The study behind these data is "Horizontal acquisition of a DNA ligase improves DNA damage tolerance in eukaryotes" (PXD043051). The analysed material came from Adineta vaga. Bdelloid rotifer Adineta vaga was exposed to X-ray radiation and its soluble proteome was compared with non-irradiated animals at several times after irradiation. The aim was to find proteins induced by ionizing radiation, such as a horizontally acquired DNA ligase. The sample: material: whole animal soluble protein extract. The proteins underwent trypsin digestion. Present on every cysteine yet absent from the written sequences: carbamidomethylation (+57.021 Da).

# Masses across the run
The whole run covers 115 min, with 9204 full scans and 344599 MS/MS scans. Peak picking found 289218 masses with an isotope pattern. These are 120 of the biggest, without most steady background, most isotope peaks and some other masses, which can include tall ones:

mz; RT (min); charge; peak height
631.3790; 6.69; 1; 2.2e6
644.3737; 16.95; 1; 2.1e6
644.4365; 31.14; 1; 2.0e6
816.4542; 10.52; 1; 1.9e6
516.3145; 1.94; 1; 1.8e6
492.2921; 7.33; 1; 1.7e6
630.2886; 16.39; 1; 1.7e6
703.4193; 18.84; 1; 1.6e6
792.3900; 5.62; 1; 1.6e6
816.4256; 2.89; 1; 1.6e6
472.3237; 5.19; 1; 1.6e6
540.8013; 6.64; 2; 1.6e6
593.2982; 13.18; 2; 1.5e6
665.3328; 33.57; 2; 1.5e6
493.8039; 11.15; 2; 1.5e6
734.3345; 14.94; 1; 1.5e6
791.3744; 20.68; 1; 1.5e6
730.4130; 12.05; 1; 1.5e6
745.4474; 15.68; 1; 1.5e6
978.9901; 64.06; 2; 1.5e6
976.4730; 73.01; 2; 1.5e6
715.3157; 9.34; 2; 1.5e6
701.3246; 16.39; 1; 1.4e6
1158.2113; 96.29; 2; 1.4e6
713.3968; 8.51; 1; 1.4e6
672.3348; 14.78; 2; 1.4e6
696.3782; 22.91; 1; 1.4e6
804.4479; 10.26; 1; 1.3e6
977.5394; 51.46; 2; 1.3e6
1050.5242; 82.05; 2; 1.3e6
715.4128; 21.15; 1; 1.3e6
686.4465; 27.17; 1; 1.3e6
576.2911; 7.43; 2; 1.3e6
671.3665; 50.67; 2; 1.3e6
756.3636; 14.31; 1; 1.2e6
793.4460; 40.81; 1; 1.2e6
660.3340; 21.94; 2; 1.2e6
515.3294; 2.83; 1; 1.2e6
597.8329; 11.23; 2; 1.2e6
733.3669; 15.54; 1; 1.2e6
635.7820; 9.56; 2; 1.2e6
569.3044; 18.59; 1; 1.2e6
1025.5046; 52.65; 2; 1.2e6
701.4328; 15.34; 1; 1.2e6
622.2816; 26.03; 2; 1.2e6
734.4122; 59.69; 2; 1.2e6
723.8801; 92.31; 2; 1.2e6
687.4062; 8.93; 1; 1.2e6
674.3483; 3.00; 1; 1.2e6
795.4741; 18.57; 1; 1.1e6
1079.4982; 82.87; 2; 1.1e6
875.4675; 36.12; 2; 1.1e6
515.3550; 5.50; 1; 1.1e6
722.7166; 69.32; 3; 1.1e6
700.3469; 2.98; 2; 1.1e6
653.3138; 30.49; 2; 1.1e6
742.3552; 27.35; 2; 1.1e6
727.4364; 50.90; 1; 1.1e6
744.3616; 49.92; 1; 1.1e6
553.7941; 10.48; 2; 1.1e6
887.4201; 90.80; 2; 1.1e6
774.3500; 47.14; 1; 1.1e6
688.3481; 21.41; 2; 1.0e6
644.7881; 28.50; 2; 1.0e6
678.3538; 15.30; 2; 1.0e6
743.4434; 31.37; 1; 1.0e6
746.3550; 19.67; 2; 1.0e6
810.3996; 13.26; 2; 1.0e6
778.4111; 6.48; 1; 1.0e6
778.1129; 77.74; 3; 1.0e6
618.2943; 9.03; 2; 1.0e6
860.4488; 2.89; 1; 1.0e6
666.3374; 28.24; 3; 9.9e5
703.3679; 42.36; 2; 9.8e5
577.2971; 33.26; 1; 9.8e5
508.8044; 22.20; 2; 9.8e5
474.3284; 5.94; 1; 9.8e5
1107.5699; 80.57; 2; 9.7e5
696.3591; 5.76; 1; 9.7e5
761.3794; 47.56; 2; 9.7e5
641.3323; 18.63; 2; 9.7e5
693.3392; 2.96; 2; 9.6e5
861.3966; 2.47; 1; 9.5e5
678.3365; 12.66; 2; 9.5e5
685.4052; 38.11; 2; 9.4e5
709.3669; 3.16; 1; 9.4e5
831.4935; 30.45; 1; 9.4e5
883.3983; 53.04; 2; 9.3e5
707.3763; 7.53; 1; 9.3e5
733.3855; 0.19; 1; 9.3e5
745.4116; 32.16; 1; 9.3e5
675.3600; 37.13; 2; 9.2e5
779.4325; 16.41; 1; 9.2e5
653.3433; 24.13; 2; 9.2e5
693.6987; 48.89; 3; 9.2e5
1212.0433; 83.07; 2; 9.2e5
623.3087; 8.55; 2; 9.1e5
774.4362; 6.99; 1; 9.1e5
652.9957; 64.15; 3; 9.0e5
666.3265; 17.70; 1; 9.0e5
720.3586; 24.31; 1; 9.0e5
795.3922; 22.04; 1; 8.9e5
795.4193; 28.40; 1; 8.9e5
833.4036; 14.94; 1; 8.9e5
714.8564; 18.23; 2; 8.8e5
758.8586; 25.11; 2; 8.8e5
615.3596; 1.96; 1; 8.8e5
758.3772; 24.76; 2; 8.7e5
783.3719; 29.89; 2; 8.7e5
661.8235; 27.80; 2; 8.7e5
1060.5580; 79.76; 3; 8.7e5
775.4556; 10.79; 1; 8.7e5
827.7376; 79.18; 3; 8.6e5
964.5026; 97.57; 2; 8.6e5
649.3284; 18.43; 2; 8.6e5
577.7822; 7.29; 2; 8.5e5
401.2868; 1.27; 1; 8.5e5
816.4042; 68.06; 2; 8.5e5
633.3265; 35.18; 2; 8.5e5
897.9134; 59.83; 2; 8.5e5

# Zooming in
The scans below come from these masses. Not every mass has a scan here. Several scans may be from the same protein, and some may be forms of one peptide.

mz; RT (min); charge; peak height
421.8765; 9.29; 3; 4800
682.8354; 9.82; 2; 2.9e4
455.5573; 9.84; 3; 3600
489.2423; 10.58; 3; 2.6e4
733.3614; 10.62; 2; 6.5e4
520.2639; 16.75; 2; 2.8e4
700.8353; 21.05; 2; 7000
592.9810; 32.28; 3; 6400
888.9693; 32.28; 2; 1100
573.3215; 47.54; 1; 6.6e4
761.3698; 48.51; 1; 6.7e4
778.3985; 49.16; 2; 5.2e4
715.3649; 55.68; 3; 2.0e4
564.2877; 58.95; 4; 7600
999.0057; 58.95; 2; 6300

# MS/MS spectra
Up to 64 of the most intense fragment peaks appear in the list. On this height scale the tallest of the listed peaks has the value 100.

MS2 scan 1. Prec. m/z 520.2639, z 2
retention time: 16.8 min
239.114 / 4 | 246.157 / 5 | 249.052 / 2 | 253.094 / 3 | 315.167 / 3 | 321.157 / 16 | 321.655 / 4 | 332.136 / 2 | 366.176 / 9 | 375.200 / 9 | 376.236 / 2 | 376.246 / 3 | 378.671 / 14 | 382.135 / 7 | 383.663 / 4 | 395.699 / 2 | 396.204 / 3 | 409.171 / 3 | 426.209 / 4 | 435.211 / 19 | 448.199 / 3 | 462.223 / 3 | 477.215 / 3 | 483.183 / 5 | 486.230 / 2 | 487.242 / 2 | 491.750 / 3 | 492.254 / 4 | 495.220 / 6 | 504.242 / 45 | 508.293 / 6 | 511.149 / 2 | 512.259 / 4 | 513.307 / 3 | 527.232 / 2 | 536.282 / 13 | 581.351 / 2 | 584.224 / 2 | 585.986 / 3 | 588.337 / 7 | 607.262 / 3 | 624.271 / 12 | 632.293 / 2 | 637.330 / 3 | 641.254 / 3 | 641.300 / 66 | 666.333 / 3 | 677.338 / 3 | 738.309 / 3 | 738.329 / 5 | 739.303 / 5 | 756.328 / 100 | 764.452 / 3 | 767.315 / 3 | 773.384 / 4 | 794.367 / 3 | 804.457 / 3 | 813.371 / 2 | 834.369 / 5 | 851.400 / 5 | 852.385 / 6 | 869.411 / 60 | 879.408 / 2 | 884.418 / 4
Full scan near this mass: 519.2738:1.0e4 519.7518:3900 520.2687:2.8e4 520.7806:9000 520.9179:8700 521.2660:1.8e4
Best match: GILDHEEAR
Probability: 99%
Matched peaks: 246.157 (y2+) | 253.094 (DH internal) | 321.157 (y5++) | 366.176 (LDH internal) | 375.200 (y3+) | 378.671 (y6++) | 382.135 (DHE internal) | 426.209 (y7-H2O++) | 435.211 (y7++) | 486.230 (y4-H2O+) | 491.750 (y8++) | 495.220 (LDHE internal) | 504.242 (y4+) | 536.282 (b5+) | 624.271 (y5-NH3+) | 641.300 (y5+) | 738.309 (y6-H2O+) | 739.303 (y6-NH3+) | 756.328 (y6+) | 794.367 (b7+) | 851.400 (y7-H2O+) | 852.385 (y7-NH3+) | 869.411 (y7+)

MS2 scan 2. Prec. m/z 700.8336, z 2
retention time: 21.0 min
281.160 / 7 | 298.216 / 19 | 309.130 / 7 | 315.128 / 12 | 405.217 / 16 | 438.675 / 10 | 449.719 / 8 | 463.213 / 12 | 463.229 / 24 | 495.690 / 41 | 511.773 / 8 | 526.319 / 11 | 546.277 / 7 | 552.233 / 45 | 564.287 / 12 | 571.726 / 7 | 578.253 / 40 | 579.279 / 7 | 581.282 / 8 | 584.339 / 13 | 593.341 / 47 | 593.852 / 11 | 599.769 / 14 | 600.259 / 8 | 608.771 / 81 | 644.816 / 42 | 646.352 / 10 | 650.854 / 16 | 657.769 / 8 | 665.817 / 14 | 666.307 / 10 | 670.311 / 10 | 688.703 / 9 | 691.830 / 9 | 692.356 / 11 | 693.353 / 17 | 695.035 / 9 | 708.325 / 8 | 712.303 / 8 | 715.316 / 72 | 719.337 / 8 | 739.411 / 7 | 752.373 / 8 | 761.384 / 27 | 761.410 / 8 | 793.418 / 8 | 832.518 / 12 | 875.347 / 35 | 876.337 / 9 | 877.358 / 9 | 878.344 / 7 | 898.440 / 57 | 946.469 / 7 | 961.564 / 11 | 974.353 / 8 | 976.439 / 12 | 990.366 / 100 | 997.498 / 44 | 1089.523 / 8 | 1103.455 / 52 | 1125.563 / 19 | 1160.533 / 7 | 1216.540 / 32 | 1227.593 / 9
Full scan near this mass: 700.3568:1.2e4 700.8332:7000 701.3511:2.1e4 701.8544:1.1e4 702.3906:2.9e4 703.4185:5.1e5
Best match: AILIDCHDNSSR
Probability: 99%
Matched peaks: 298.216 (b3+) | 463.229 (y4+) | 495.690 (y8++) | 526.319 (b5+) | 552.233 (y9++) | 578.253 (y5+) | 599.769 (y10-H2O++) | 600.259 (y10-NH3++) | 608.771 (y10++) | 691.830 (precursor-H2O++) | 715.316 (y6+) | 875.347 (y7+) | 990.366 (y8+) | 1103.455 (y9+) | 1216.540 (y10+)

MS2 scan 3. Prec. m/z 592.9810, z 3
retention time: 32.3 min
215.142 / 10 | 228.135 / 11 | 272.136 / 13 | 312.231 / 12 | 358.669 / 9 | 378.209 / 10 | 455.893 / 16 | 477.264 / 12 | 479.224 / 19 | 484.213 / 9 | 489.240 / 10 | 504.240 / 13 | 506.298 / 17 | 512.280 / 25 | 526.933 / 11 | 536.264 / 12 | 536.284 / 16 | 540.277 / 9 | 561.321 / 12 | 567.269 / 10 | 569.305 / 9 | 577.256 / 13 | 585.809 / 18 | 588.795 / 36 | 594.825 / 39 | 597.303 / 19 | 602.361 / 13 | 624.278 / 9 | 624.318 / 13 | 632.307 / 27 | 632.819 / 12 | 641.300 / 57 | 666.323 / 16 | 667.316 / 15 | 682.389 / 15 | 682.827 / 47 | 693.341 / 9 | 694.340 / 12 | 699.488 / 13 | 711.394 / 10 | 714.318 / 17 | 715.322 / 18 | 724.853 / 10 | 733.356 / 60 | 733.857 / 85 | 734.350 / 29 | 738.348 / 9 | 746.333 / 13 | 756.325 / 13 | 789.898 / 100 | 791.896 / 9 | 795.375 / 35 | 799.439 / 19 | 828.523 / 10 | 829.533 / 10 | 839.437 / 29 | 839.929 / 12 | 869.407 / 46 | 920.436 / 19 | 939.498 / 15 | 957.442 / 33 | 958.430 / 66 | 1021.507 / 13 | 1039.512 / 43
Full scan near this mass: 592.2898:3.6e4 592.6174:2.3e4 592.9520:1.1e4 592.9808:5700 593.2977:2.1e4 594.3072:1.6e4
Relative to scan 1, this peptide measures about 737.41 Da heavier. The peaks in common include scan 1's y4+, y5+, y6+ and y7+.
Best match: VVLTTSHGILDHEEAR
Probability: 99%
Matched peaks: 312.231 (b3+) | 489.240 (y13+++) | 504.240 (y4+) | 526.933 (y14+++) | 588.795 (y10++) | 624.278 (y5-NH3+) | 632.307 (y11++) | 641.300 (y5+) | 682.827 (y12++) | 724.853 (y13-NH3++) | 733.356 (y13++) | 733.857 (y13++ isotope) | 756.325 (y6+) | 789.898 (y14++) | 839.437 (y15++) | 869.407 (y7+) | 1021.507 (y9-H2O+) | 1039.512 (y9+)

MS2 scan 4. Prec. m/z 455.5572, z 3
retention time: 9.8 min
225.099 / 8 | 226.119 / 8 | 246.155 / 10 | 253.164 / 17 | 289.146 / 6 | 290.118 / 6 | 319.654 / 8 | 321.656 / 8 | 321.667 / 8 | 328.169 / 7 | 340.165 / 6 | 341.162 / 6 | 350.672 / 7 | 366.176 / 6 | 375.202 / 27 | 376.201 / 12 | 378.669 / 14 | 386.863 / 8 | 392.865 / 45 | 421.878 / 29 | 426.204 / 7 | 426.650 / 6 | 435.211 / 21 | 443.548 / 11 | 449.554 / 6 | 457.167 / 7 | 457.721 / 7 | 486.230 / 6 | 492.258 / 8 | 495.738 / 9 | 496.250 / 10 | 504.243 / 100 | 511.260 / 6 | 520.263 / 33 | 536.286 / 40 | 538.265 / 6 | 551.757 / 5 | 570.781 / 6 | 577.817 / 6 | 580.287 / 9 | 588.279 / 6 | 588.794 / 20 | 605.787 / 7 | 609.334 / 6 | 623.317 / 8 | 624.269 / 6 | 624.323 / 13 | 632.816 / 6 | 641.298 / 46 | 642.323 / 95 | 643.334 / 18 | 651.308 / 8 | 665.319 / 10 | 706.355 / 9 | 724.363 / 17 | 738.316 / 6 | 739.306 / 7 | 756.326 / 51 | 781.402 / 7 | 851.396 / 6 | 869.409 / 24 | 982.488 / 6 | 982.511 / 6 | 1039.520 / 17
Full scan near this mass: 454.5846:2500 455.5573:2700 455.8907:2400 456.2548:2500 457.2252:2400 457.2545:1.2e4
Against scan 1, this peptide measures about 325.14 Da heavier. Recurring here: that scan's y2+, y3+, y4+, y5+, y6+, y6++, y7+ and y7++.
Best match: TSHGILDHEEAR
Probability: 99%
Matched peaks: 225.099 (SH internal) | 246.155 (y2+) | 366.176 (LDH internal) | 375.202 (y3+) | 378.669 (y6++) | 392.865 (y10+++) | 421.878 (y11+++) | 426.204 (y7-H2O++) | 435.211 (y7++) | 449.554 (precursor-H2O+++) | 486.230 (y4-H2O+) | 495.738 (b9++) | 496.250 (b5+) | 504.243 (y4+) | 511.260 (y9-H2O++) | 520.263 (y9++) | 580.287 (y10-NH3++) | 588.794 (y10++) | 609.334 (b6+) | 624.269 (y5-NH3+) | 641.298 (y5+) | 706.355 (b7-H2O+) | 724.363 (b7+) | 738.316 (y6-H2O+) | 739.306 (y6-NH3+) | 756.326 (y6+) | 851.396 (y7-H2O+) | 869.409 (y7+) | 982.488 (y8+) | 1039.520 (y9+)

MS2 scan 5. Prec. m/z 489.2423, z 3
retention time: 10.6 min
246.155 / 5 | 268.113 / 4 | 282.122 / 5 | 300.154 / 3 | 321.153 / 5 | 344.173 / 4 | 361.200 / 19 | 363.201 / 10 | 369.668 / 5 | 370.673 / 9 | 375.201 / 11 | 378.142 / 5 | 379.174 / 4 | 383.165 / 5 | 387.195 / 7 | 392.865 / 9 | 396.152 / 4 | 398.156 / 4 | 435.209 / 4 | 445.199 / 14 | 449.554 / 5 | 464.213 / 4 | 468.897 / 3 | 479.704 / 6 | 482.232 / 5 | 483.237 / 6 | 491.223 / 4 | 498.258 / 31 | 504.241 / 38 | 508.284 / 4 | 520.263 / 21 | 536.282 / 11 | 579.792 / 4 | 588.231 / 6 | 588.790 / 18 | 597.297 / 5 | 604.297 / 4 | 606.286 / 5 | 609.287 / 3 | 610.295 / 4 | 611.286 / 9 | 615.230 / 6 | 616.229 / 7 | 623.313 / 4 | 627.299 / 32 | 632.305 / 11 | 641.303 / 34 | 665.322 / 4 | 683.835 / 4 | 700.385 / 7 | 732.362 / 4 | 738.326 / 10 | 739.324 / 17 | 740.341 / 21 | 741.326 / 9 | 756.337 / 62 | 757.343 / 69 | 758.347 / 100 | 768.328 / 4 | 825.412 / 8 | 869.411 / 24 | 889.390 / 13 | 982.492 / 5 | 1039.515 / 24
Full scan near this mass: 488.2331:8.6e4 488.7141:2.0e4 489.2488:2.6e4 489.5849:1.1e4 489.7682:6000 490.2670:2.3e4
Compared with scan 4, the neutral mass is about 101.06 Da heavier. Shared peaks include that scan's y6+, y7+, y7++, y8+, y9+, y9++, y10++ and y10+++. Shifted by that mass: scan 4's b5+ to 597.297 (b6+ here), b7+ to 825.412 (b8+ here).
Best match: TTSHGILDHEEAR
Probability: 99%
Matched peaks: 246.155 (y2+) | 321.153 (y5++) | 369.668 (y6-H2O++) | 375.201 (y3+) | 378.142 (HEE-H2O internal) | 383.165 (TSHG internal) | 392.865 (y10+++) | 396.152 (HEE internal) | 435.209 (y7++) | 483.237 (precursor-H2O+++) | 504.241 (y4+) | 520.263 (y9++) | 579.792 (y10-H2O++) | 588.790 (y10++) | 597.297 (b6+) | 632.305 (y11++) | 641.303 (y5+) | 738.326 (y6-H2O+) | 756.337 (y6+) | 825.412 (b8+) | 869.411 (y7+) | 982.492 (y8+) | 1039.515 (y9+)

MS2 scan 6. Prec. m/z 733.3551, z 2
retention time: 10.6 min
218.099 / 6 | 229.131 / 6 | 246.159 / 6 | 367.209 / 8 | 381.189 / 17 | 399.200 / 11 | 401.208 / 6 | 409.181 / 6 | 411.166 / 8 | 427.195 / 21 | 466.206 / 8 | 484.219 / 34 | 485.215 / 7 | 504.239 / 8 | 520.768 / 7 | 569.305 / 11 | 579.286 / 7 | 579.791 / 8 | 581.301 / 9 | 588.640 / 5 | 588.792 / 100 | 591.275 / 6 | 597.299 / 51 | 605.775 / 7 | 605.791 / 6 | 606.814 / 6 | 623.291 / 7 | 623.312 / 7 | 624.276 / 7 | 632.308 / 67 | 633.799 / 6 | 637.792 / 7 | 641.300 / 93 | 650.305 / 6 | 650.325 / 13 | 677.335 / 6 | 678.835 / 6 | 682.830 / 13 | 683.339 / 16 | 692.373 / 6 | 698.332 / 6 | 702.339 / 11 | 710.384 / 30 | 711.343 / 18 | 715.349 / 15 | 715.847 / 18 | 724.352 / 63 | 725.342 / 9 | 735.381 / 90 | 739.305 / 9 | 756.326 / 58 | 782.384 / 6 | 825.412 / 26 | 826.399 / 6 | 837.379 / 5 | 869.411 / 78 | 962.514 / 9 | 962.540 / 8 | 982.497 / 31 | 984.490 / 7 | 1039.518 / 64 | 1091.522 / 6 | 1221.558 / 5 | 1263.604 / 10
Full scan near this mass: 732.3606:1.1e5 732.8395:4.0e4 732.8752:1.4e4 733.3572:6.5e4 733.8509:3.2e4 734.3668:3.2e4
Same neutral mass as scan 5, in a different charge state and at about the same time. Recurring here: scan 5's y4+, y5+, y6+, y7+, y8+, y9+, y10++ and y11++.
Best match: TTSHGILDHEEAR
Probability: 99%
Matched peaks: 229.131 (y2-NH3+) | 246.159 (y2+) | 399.200 (a4+) | 409.181 (b4-H2O+) | 427.195 (b4+) | 466.206 (b5-H2O+) | 484.219 (b5+) | 504.239 (y4+) | 569.305 (a6+) | 579.286 (b6-H2O+) | 579.791 (y10-H2O++) | 588.792 (y10++) | 597.299 (b6+) | 623.291 (y5-H2O+) | 624.276 (y5-NH3+) | 632.308 (y11++) | 641.300 (y5+) | 682.830 (y12++) | 692.373 (b7-H2O+) | 710.384 (b7+) | 724.352 (precursor-H2O++) | 739.305 (y6-NH3+) | 756.326 (y6+) | 825.412 (b8+) | 869.411 (y7+) | 982.497 (y8+) | 1039.518 (y9+) | 1091.522 (b10+) | 1263.604 (y11+)

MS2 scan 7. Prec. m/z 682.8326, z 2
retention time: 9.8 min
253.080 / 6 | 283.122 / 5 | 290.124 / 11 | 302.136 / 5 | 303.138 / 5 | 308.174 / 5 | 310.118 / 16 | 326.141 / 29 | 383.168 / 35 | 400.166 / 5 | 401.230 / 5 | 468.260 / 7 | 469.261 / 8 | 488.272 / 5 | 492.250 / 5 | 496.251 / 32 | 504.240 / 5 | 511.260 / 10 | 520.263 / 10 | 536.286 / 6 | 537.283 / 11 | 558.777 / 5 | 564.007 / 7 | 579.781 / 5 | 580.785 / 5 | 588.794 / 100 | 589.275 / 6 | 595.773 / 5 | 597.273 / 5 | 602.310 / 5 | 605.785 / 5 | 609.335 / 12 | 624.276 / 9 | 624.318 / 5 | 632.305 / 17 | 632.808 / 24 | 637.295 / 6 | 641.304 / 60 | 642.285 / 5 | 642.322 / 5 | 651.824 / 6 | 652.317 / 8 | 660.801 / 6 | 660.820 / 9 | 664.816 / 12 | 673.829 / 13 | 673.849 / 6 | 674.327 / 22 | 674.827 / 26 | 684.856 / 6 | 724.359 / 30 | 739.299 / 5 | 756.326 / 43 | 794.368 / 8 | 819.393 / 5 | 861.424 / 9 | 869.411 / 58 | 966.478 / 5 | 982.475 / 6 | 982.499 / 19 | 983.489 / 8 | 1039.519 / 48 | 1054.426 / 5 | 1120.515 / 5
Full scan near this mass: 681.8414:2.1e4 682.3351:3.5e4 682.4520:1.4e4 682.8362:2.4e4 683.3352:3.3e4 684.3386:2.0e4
The same neutral mass as scan 4, in a different charge state and at about the same time. The peaks in common include scan 4's y4+, y5+, y6+, y7+, y8+, y9+, y9++ and y10++.
Best match: TSHGILDHEEAR
Probability: 99%
Matched peaks: 308.174 (HGI internal) | 326.141 (b3+) | 383.168 (b4+) | 468.260 (a5+) | 496.251 (b5+) | 504.240 (y4+) | 511.260 (y9-H2O++) | 520.263 (y9++) | 579.781 (y10-H2O++) | 588.794 (y10++) | 595.773 (b11++) | 609.335 (b6+) | 624.276 (y5-NH3+) | 632.305 (y11++) | 632.808 (y11++ isotope) | 641.304 (y5+) | 673.829 (precursor-H2O++) | 674.327 (precursor-NH3++) | 674.827 (precursor-NH3++ isotope) | 724.359 (b7+) | 739.299 (y6-NH3+) | 756.326 (y6+) | 861.424 (b8+) | 869.411 (y7+) | 982.499 (y8+) | 1039.519 (y9+)

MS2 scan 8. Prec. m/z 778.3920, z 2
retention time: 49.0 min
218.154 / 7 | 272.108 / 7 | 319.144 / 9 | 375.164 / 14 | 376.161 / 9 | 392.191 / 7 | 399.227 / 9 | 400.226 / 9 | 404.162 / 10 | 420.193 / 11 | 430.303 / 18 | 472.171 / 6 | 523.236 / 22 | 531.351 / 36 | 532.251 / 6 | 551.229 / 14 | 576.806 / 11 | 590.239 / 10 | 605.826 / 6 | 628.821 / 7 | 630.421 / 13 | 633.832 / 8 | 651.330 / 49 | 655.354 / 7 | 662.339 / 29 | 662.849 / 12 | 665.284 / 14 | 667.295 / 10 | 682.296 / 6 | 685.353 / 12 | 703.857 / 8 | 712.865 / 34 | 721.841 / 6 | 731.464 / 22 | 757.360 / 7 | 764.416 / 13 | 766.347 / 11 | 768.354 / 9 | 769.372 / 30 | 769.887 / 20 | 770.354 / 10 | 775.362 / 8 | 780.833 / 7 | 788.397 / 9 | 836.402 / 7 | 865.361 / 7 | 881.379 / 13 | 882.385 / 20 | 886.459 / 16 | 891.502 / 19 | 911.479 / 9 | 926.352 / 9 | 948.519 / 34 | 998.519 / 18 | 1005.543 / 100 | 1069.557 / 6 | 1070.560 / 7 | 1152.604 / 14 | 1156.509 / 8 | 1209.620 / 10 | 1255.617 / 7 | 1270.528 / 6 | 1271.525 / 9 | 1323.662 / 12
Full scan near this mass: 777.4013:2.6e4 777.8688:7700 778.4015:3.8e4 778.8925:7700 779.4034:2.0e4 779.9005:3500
Best match: MTGGGFGGCTVTLVAK
Probability: 90%
Matched peaks: 218.154 (y2+) | 272.108 (b3-H2O+) | 404.162 (b5+) | 430.303 (y4+) | 523.236 (a6+) | 531.351 (y5+) | 551.229 (b6+) | 576.806 (y11++) | 590.239 (b7-H2O+) | 630.421 (y6+) | 633.832 (y13++) | 662.339 (y14++) | 703.857 (y15-H2O++) | 712.865 (y15++) | 731.464 (y7+) | 769.372 (precursor-H2O++) | 891.502 (y8+) | 926.352 (b10+) | 948.519 (y9+) | 1005.543 (y10+) | 1152.604 (y11+) | 1209.620 (y12+) | 1323.662 (y14+)

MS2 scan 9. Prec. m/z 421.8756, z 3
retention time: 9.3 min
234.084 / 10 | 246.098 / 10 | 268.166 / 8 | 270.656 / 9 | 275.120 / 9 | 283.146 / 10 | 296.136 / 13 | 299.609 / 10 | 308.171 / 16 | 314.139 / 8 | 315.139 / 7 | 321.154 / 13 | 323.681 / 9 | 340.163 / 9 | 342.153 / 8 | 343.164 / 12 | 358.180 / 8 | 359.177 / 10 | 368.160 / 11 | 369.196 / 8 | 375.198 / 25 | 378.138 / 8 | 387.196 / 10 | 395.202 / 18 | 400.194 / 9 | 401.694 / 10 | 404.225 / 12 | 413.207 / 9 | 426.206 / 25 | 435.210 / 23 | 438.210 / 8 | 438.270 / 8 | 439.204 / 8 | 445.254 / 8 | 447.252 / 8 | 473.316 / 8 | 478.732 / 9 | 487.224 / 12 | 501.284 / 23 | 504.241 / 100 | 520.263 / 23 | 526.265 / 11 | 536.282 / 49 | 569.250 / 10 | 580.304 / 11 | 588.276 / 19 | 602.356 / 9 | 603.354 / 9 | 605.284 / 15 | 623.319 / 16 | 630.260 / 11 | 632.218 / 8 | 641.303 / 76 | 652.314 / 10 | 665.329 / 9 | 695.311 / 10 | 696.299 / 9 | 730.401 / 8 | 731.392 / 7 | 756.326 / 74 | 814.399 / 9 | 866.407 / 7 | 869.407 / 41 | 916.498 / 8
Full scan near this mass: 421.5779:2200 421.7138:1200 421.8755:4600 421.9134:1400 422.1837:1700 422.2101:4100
Against scan 4, the neutral mass is about 101.04 Da lighter. The peaks in common include that scan's y3+, y4+, y5+, y6+, y7+, y7++ and y9++. Moved by the same mass: that scan's b5+ to 395.202 (b4+ here), b7+ to 623.319 (b6+ here).
Best match: SHGILDHEEAR
Probability: 99%
Matched peaks: 308.171 (HGI internal) | 321.154 (y5++) | 375.198 (y3+) | 395.202 (b4+) | 426.206 (y7-H2O++) | 435.210 (y7++) | 504.241 (y4+) | 520.263 (y9++) | 623.319 (b6+) | 641.303 (y5+) | 756.326 (y6+) | 869.407 (y7+)

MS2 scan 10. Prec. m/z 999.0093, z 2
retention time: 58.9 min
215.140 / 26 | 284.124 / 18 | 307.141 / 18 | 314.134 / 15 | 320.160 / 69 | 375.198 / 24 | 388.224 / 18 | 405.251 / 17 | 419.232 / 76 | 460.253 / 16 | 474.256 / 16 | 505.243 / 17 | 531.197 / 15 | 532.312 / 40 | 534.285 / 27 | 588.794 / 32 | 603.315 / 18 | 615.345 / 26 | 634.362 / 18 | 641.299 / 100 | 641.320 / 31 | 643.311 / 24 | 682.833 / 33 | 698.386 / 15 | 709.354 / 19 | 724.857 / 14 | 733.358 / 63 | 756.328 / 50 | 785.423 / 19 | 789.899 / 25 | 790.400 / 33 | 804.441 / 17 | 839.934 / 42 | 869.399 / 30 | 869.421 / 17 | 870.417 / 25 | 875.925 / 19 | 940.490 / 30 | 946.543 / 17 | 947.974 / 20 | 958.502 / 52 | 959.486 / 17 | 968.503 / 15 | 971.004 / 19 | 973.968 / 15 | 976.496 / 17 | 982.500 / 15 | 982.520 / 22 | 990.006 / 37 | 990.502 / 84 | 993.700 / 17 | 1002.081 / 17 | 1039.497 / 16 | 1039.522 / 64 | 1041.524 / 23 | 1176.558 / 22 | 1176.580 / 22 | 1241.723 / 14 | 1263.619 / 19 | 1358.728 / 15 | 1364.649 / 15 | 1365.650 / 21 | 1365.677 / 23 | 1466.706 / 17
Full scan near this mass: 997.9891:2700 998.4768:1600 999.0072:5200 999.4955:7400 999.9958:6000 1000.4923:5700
Against scan 3, this peptide measures about 220.08 Da heavier. Shared peaks include scan 3's y5+, y6+, y7+, y9+, y10++, y12++, y13++ and y14++. Shifted by that mass: scan 3's b3+ to 532.312 (b5+ here).
Best match: GYVVLTTSHGILDHEEAR
Probability: 99%
Matched peaks: 215.140 (LT internal) | 320.160 (b3+) | 375.198 (y3+) | 419.232 (b4+) | 532.312 (b5+) | 588.794 (y10++) | 615.345 (b6-H2O+) | 641.299 (y5+) | 682.833 (y12++) | 733.358 (y13++) | 756.328 (y6+) | 789.899 (y14++) | 790.400 (y14++ isotope) | 869.421 (y7+) | 940.490 (b9-H2O+) | 958.502 (b9+) | 982.500 (y8+) | 990.006 (precursor-H2O++) | 990.502 (precursor-NH3++) | 1039.522 (y9+) | 1176.580 (y10+) | 1263.619 (y11+) | 1364.649 (y12+) | 1365.650 (y12+ isotope)

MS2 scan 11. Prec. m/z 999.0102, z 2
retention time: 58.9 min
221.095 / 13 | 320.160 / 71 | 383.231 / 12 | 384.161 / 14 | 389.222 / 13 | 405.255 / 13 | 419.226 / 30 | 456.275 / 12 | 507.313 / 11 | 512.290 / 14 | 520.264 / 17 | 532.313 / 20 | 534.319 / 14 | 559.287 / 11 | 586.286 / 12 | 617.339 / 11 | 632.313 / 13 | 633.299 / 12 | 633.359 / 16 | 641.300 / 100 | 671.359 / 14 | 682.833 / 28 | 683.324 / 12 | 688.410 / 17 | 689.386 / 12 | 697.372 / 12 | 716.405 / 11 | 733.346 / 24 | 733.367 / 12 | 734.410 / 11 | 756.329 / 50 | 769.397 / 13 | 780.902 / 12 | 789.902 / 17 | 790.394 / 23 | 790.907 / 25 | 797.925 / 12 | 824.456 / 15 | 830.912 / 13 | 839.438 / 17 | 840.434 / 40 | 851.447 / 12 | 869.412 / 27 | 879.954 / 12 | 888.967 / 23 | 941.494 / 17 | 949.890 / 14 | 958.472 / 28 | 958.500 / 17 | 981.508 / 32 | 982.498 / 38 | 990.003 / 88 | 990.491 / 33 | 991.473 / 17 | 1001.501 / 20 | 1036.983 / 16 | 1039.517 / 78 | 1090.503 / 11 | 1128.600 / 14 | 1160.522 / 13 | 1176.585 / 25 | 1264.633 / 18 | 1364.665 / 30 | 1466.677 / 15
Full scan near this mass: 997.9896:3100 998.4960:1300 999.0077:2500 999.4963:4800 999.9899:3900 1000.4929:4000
The same precursor as scan 10 and at about the same time. Shared peaks include that scan's y7+, y8+, y9+, y10+, y12+, y12++, y13++ and y14++.
Best match: GYVVLTTSHGILDHEEAR
Probability: 99%
Matched peaks: 221.095 (b2+) | 320.160 (b3+) | 419.226 (b4+) | 520.264 (y9++) | 532.313 (b5+) | 632.313 (y11++) | 633.359 (b6+) | 641.300 (y5+) | 682.833 (y12++) | 716.405 (b7-H2O+) | 733.346 (y13++) | 734.410 (b7+) | 756.329 (y6+) | 780.902 (y14-H2O++) | 789.902 (y14++) | 830.912 (y15-NH3++) | 839.438 (y15++) | 869.412 (y7+) | 879.954 (y16-H2O++) | 888.967 (y16++) | 958.500 (b9+) | 982.498 (y8+) | 990.003 (precursor-H2O++) | 990.491 (precursor-NH3++) | 1039.517 (y9+) | 1128.600 (b11+) | 1176.585 (y10+) | 1364.665 (y12+)

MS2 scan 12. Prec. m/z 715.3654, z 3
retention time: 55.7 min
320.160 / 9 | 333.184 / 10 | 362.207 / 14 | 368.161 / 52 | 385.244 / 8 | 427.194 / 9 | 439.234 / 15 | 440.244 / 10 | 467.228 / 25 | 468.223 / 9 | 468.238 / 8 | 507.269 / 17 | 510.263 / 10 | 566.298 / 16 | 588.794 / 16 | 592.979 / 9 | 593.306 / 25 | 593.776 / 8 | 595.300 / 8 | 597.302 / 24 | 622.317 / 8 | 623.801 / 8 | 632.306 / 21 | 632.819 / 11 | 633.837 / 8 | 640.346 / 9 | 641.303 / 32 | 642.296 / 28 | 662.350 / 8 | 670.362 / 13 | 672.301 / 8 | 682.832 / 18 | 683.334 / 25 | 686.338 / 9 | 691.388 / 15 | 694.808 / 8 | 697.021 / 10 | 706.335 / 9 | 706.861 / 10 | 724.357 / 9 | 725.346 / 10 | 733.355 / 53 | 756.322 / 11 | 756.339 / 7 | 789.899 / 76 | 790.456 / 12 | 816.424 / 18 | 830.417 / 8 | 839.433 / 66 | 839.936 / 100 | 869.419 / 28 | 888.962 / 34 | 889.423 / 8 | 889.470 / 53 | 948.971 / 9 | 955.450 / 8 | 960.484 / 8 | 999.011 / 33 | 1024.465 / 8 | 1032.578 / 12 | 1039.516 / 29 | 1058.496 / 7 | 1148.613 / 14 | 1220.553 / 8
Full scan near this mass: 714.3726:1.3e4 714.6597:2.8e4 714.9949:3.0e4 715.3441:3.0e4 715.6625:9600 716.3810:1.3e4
Relative to scan 11, the neutral mass is about 147.07 Da heavier. Shared peaks include that scan's y7+, y9+, y11++, y12++, y13++, y14++, y15++ and y16++. Shifted by that mass: that scan's b2+ to 368.161 (b3+ here), b3+ to 467.228 (b4+ here), b4+ to 566.298 (b5+ here).
Best match: FGYVVLTTSHGILDHEEAR
Probability: 99%
Matched peaks: 320.160 (GYV internal) | 362.207 (YVV internal) | 368.161 (b3+) | 427.194 (TTSH internal) | 439.234 (a4+) | 467.228 (b4+) | 566.298 (b5+) | 588.794 (y10++) | 592.979 (y16+++) | 623.801 (y11-NH3++) | 632.306 (y11++) | 641.303 (y5+) | 682.832 (y12++) | 683.334 (y12++ isotope) | 724.357 (y13-H2O++) | 733.355 (y13++) | 756.322 (y6+) | 789.899 (y14++) | 830.417 (y15-H2O++) | 839.433 (y15++) | 839.936 (y15++ isotope) | 869.419 (y7+) | 888.962 (y16++) | 889.470 (y16++ isotope) | 999.011 (y18++) | 1039.516 (y9+)

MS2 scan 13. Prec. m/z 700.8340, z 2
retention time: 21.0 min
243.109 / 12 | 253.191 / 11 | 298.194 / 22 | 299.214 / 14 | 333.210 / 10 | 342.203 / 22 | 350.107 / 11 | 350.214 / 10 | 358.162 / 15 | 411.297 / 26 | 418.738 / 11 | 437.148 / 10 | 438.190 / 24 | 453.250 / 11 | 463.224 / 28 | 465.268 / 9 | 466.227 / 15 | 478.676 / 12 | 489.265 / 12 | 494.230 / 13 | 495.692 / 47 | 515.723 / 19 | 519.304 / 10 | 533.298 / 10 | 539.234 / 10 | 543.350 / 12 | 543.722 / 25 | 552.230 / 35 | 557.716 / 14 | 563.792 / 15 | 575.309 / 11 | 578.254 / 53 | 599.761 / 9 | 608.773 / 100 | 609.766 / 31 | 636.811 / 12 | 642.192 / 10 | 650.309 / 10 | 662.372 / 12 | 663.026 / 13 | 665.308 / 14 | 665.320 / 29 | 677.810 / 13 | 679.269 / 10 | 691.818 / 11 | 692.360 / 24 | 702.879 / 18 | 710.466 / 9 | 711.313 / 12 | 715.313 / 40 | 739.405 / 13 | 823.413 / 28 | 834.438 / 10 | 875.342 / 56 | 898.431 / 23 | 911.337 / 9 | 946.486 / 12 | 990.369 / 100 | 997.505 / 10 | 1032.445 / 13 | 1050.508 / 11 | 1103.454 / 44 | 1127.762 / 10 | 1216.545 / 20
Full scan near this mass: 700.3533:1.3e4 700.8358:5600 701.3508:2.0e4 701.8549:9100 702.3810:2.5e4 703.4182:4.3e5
The same precursor as scan 2 and at about the same time. Shared peaks include scan 2's y6+, y7+, y8+, y8++, y9+, y9++, y10+ and y10++.
Best match: AILIDCHDNSSR
Probability: 99%
Matched peaks: 342.203 (LID internal) | 358.162 (y6++) | 411.297 (b4+) | 463.224 (y4+) | 495.692 (y8++) | 543.722 (y9-NH3++) | 552.230 (y9++) | 578.254 (y5+) | 599.761 (y10-H2O++) | 608.773 (y10++) | 665.320 (y11++) | 715.313 (y6+) | 823.413 (b7+) | 875.342 (y7+) | 990.369 (y8+) | 1103.454 (y9+) | 1216.545 (y10+)

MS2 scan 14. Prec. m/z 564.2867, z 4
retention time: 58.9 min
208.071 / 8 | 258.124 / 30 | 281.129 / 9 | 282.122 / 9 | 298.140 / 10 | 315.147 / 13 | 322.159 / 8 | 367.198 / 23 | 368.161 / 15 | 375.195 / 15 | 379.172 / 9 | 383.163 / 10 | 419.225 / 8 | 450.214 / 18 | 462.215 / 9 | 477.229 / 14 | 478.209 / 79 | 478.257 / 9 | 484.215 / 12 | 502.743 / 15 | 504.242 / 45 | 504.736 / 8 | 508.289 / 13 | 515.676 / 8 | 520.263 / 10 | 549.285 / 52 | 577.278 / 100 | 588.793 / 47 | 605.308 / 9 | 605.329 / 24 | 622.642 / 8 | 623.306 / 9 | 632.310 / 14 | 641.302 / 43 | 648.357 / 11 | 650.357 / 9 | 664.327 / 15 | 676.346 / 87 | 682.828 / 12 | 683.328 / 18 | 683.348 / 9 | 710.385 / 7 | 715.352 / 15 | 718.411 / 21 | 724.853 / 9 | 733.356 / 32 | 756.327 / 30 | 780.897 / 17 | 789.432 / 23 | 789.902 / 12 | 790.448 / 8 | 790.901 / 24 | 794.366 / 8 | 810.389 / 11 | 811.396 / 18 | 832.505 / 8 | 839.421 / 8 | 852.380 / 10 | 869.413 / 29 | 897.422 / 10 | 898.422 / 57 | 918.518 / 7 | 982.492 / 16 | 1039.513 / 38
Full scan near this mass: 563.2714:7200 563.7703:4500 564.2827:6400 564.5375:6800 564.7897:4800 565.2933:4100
Best match: no peptide assigned

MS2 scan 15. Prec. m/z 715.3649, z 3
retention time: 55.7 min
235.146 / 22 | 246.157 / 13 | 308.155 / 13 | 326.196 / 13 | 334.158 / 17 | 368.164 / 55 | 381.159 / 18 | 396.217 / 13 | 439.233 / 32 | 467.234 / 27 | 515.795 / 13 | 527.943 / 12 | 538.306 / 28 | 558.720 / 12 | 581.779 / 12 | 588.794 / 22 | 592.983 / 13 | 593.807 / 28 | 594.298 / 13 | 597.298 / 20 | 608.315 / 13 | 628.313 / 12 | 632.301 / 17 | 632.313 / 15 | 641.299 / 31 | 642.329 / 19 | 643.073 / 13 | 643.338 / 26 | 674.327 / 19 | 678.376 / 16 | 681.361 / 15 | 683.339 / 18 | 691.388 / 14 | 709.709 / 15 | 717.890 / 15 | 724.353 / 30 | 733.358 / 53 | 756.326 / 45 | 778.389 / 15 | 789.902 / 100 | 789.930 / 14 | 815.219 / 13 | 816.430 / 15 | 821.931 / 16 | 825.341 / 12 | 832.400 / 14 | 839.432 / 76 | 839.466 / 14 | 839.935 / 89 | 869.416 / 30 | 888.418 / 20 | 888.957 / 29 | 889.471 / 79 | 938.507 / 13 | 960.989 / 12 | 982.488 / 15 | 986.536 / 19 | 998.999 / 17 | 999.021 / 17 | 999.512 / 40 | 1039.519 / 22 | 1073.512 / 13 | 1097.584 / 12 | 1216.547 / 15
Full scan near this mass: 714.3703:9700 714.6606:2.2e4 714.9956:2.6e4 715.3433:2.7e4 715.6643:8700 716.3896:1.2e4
The same precursor as scan 12 and at about the same time. Recurring here: that scan's y10++, y11++, y13++, y14++, y15++, y16++, y16+++ and y18++.
Best match: FGYVVLTTSHGILDHEEAR
Probability: 99%
Matched peaks: 246.157 (y2+) | 368.164 (b3+) | 439.233 (a4+) | 467.234 (b4+) | 588.794 (y10++) | 592.983 (y16+++) | 632.313 (y11++) | 641.299 (y5+) | 674.327 (y12-NH3++) | 724.353 (y13-H2O++) | 733.358 (y13++) | 756.326 (y6+) | 789.902 (y14++) | 839.432 (y15++) | 839.935 (y15++ isotope) | 869.416 (y7+) | 888.957 (y16++) | 982.488 (y8+) | 998.999 (y18++) | 1039.519 (y9+)

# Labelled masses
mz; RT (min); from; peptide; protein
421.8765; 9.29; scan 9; SHGILDHEEAR; Ribosomal protein s15a (B2ZF92)
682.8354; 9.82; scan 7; TSHGILDHEEAR; Ribosomal protein s15a (B2ZF92)
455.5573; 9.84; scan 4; TSHGILDHEEAR; Ribosomal protein s15a (B2ZF92)
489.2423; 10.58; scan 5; TTSHGILDHEEAR; Ribosomal protein s15a (B2ZF92)
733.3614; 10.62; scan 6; TTSHGILDHEEAR; Ribosomal protein s15a (B2ZF92)
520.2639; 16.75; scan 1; GILDHEEAR; Ribosomal protein s15a (B2ZF92)
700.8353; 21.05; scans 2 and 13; AILIDCHDNSSR; a variant or close relative of Galactokinase (A0A814AZY1)
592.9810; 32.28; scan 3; VVLTTSHGILDHEEAR; Ribosomal protein s15a (B2ZF92)
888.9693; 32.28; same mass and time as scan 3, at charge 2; VVLTTSHGILDHEEAR; Ribosomal protein s15a (B2ZF92)
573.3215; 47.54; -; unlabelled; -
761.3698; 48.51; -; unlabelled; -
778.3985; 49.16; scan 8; MTGGGFGGCTVTLVAK; a variant or close relative of Galactokinase (A0A814AZY1)
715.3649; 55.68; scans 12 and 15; FGYVVLTTSHGILDHEEAR; Ribosomal protein s15a (B2ZF92)
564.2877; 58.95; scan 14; unlabelled; -
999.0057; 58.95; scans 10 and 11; GYVVLTTSHGILDHEEAR; Ribosomal protein s15a (B2ZF92)

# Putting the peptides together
- Scans 1, 3, 4, 5, 6, 7, 9, 10, 11, 12 and 15: 7 peptides of Ribosomal protein s15a (B2ZF92, Adineta vaga). These scans cover residues 99-117 of its 130 residues.
- Scans 2, 8 and 13: 2 peptides of Galactokinase (JYZ213_LOCUS11541, A0A814AZY1, Adineta steineri) or of its close relatives.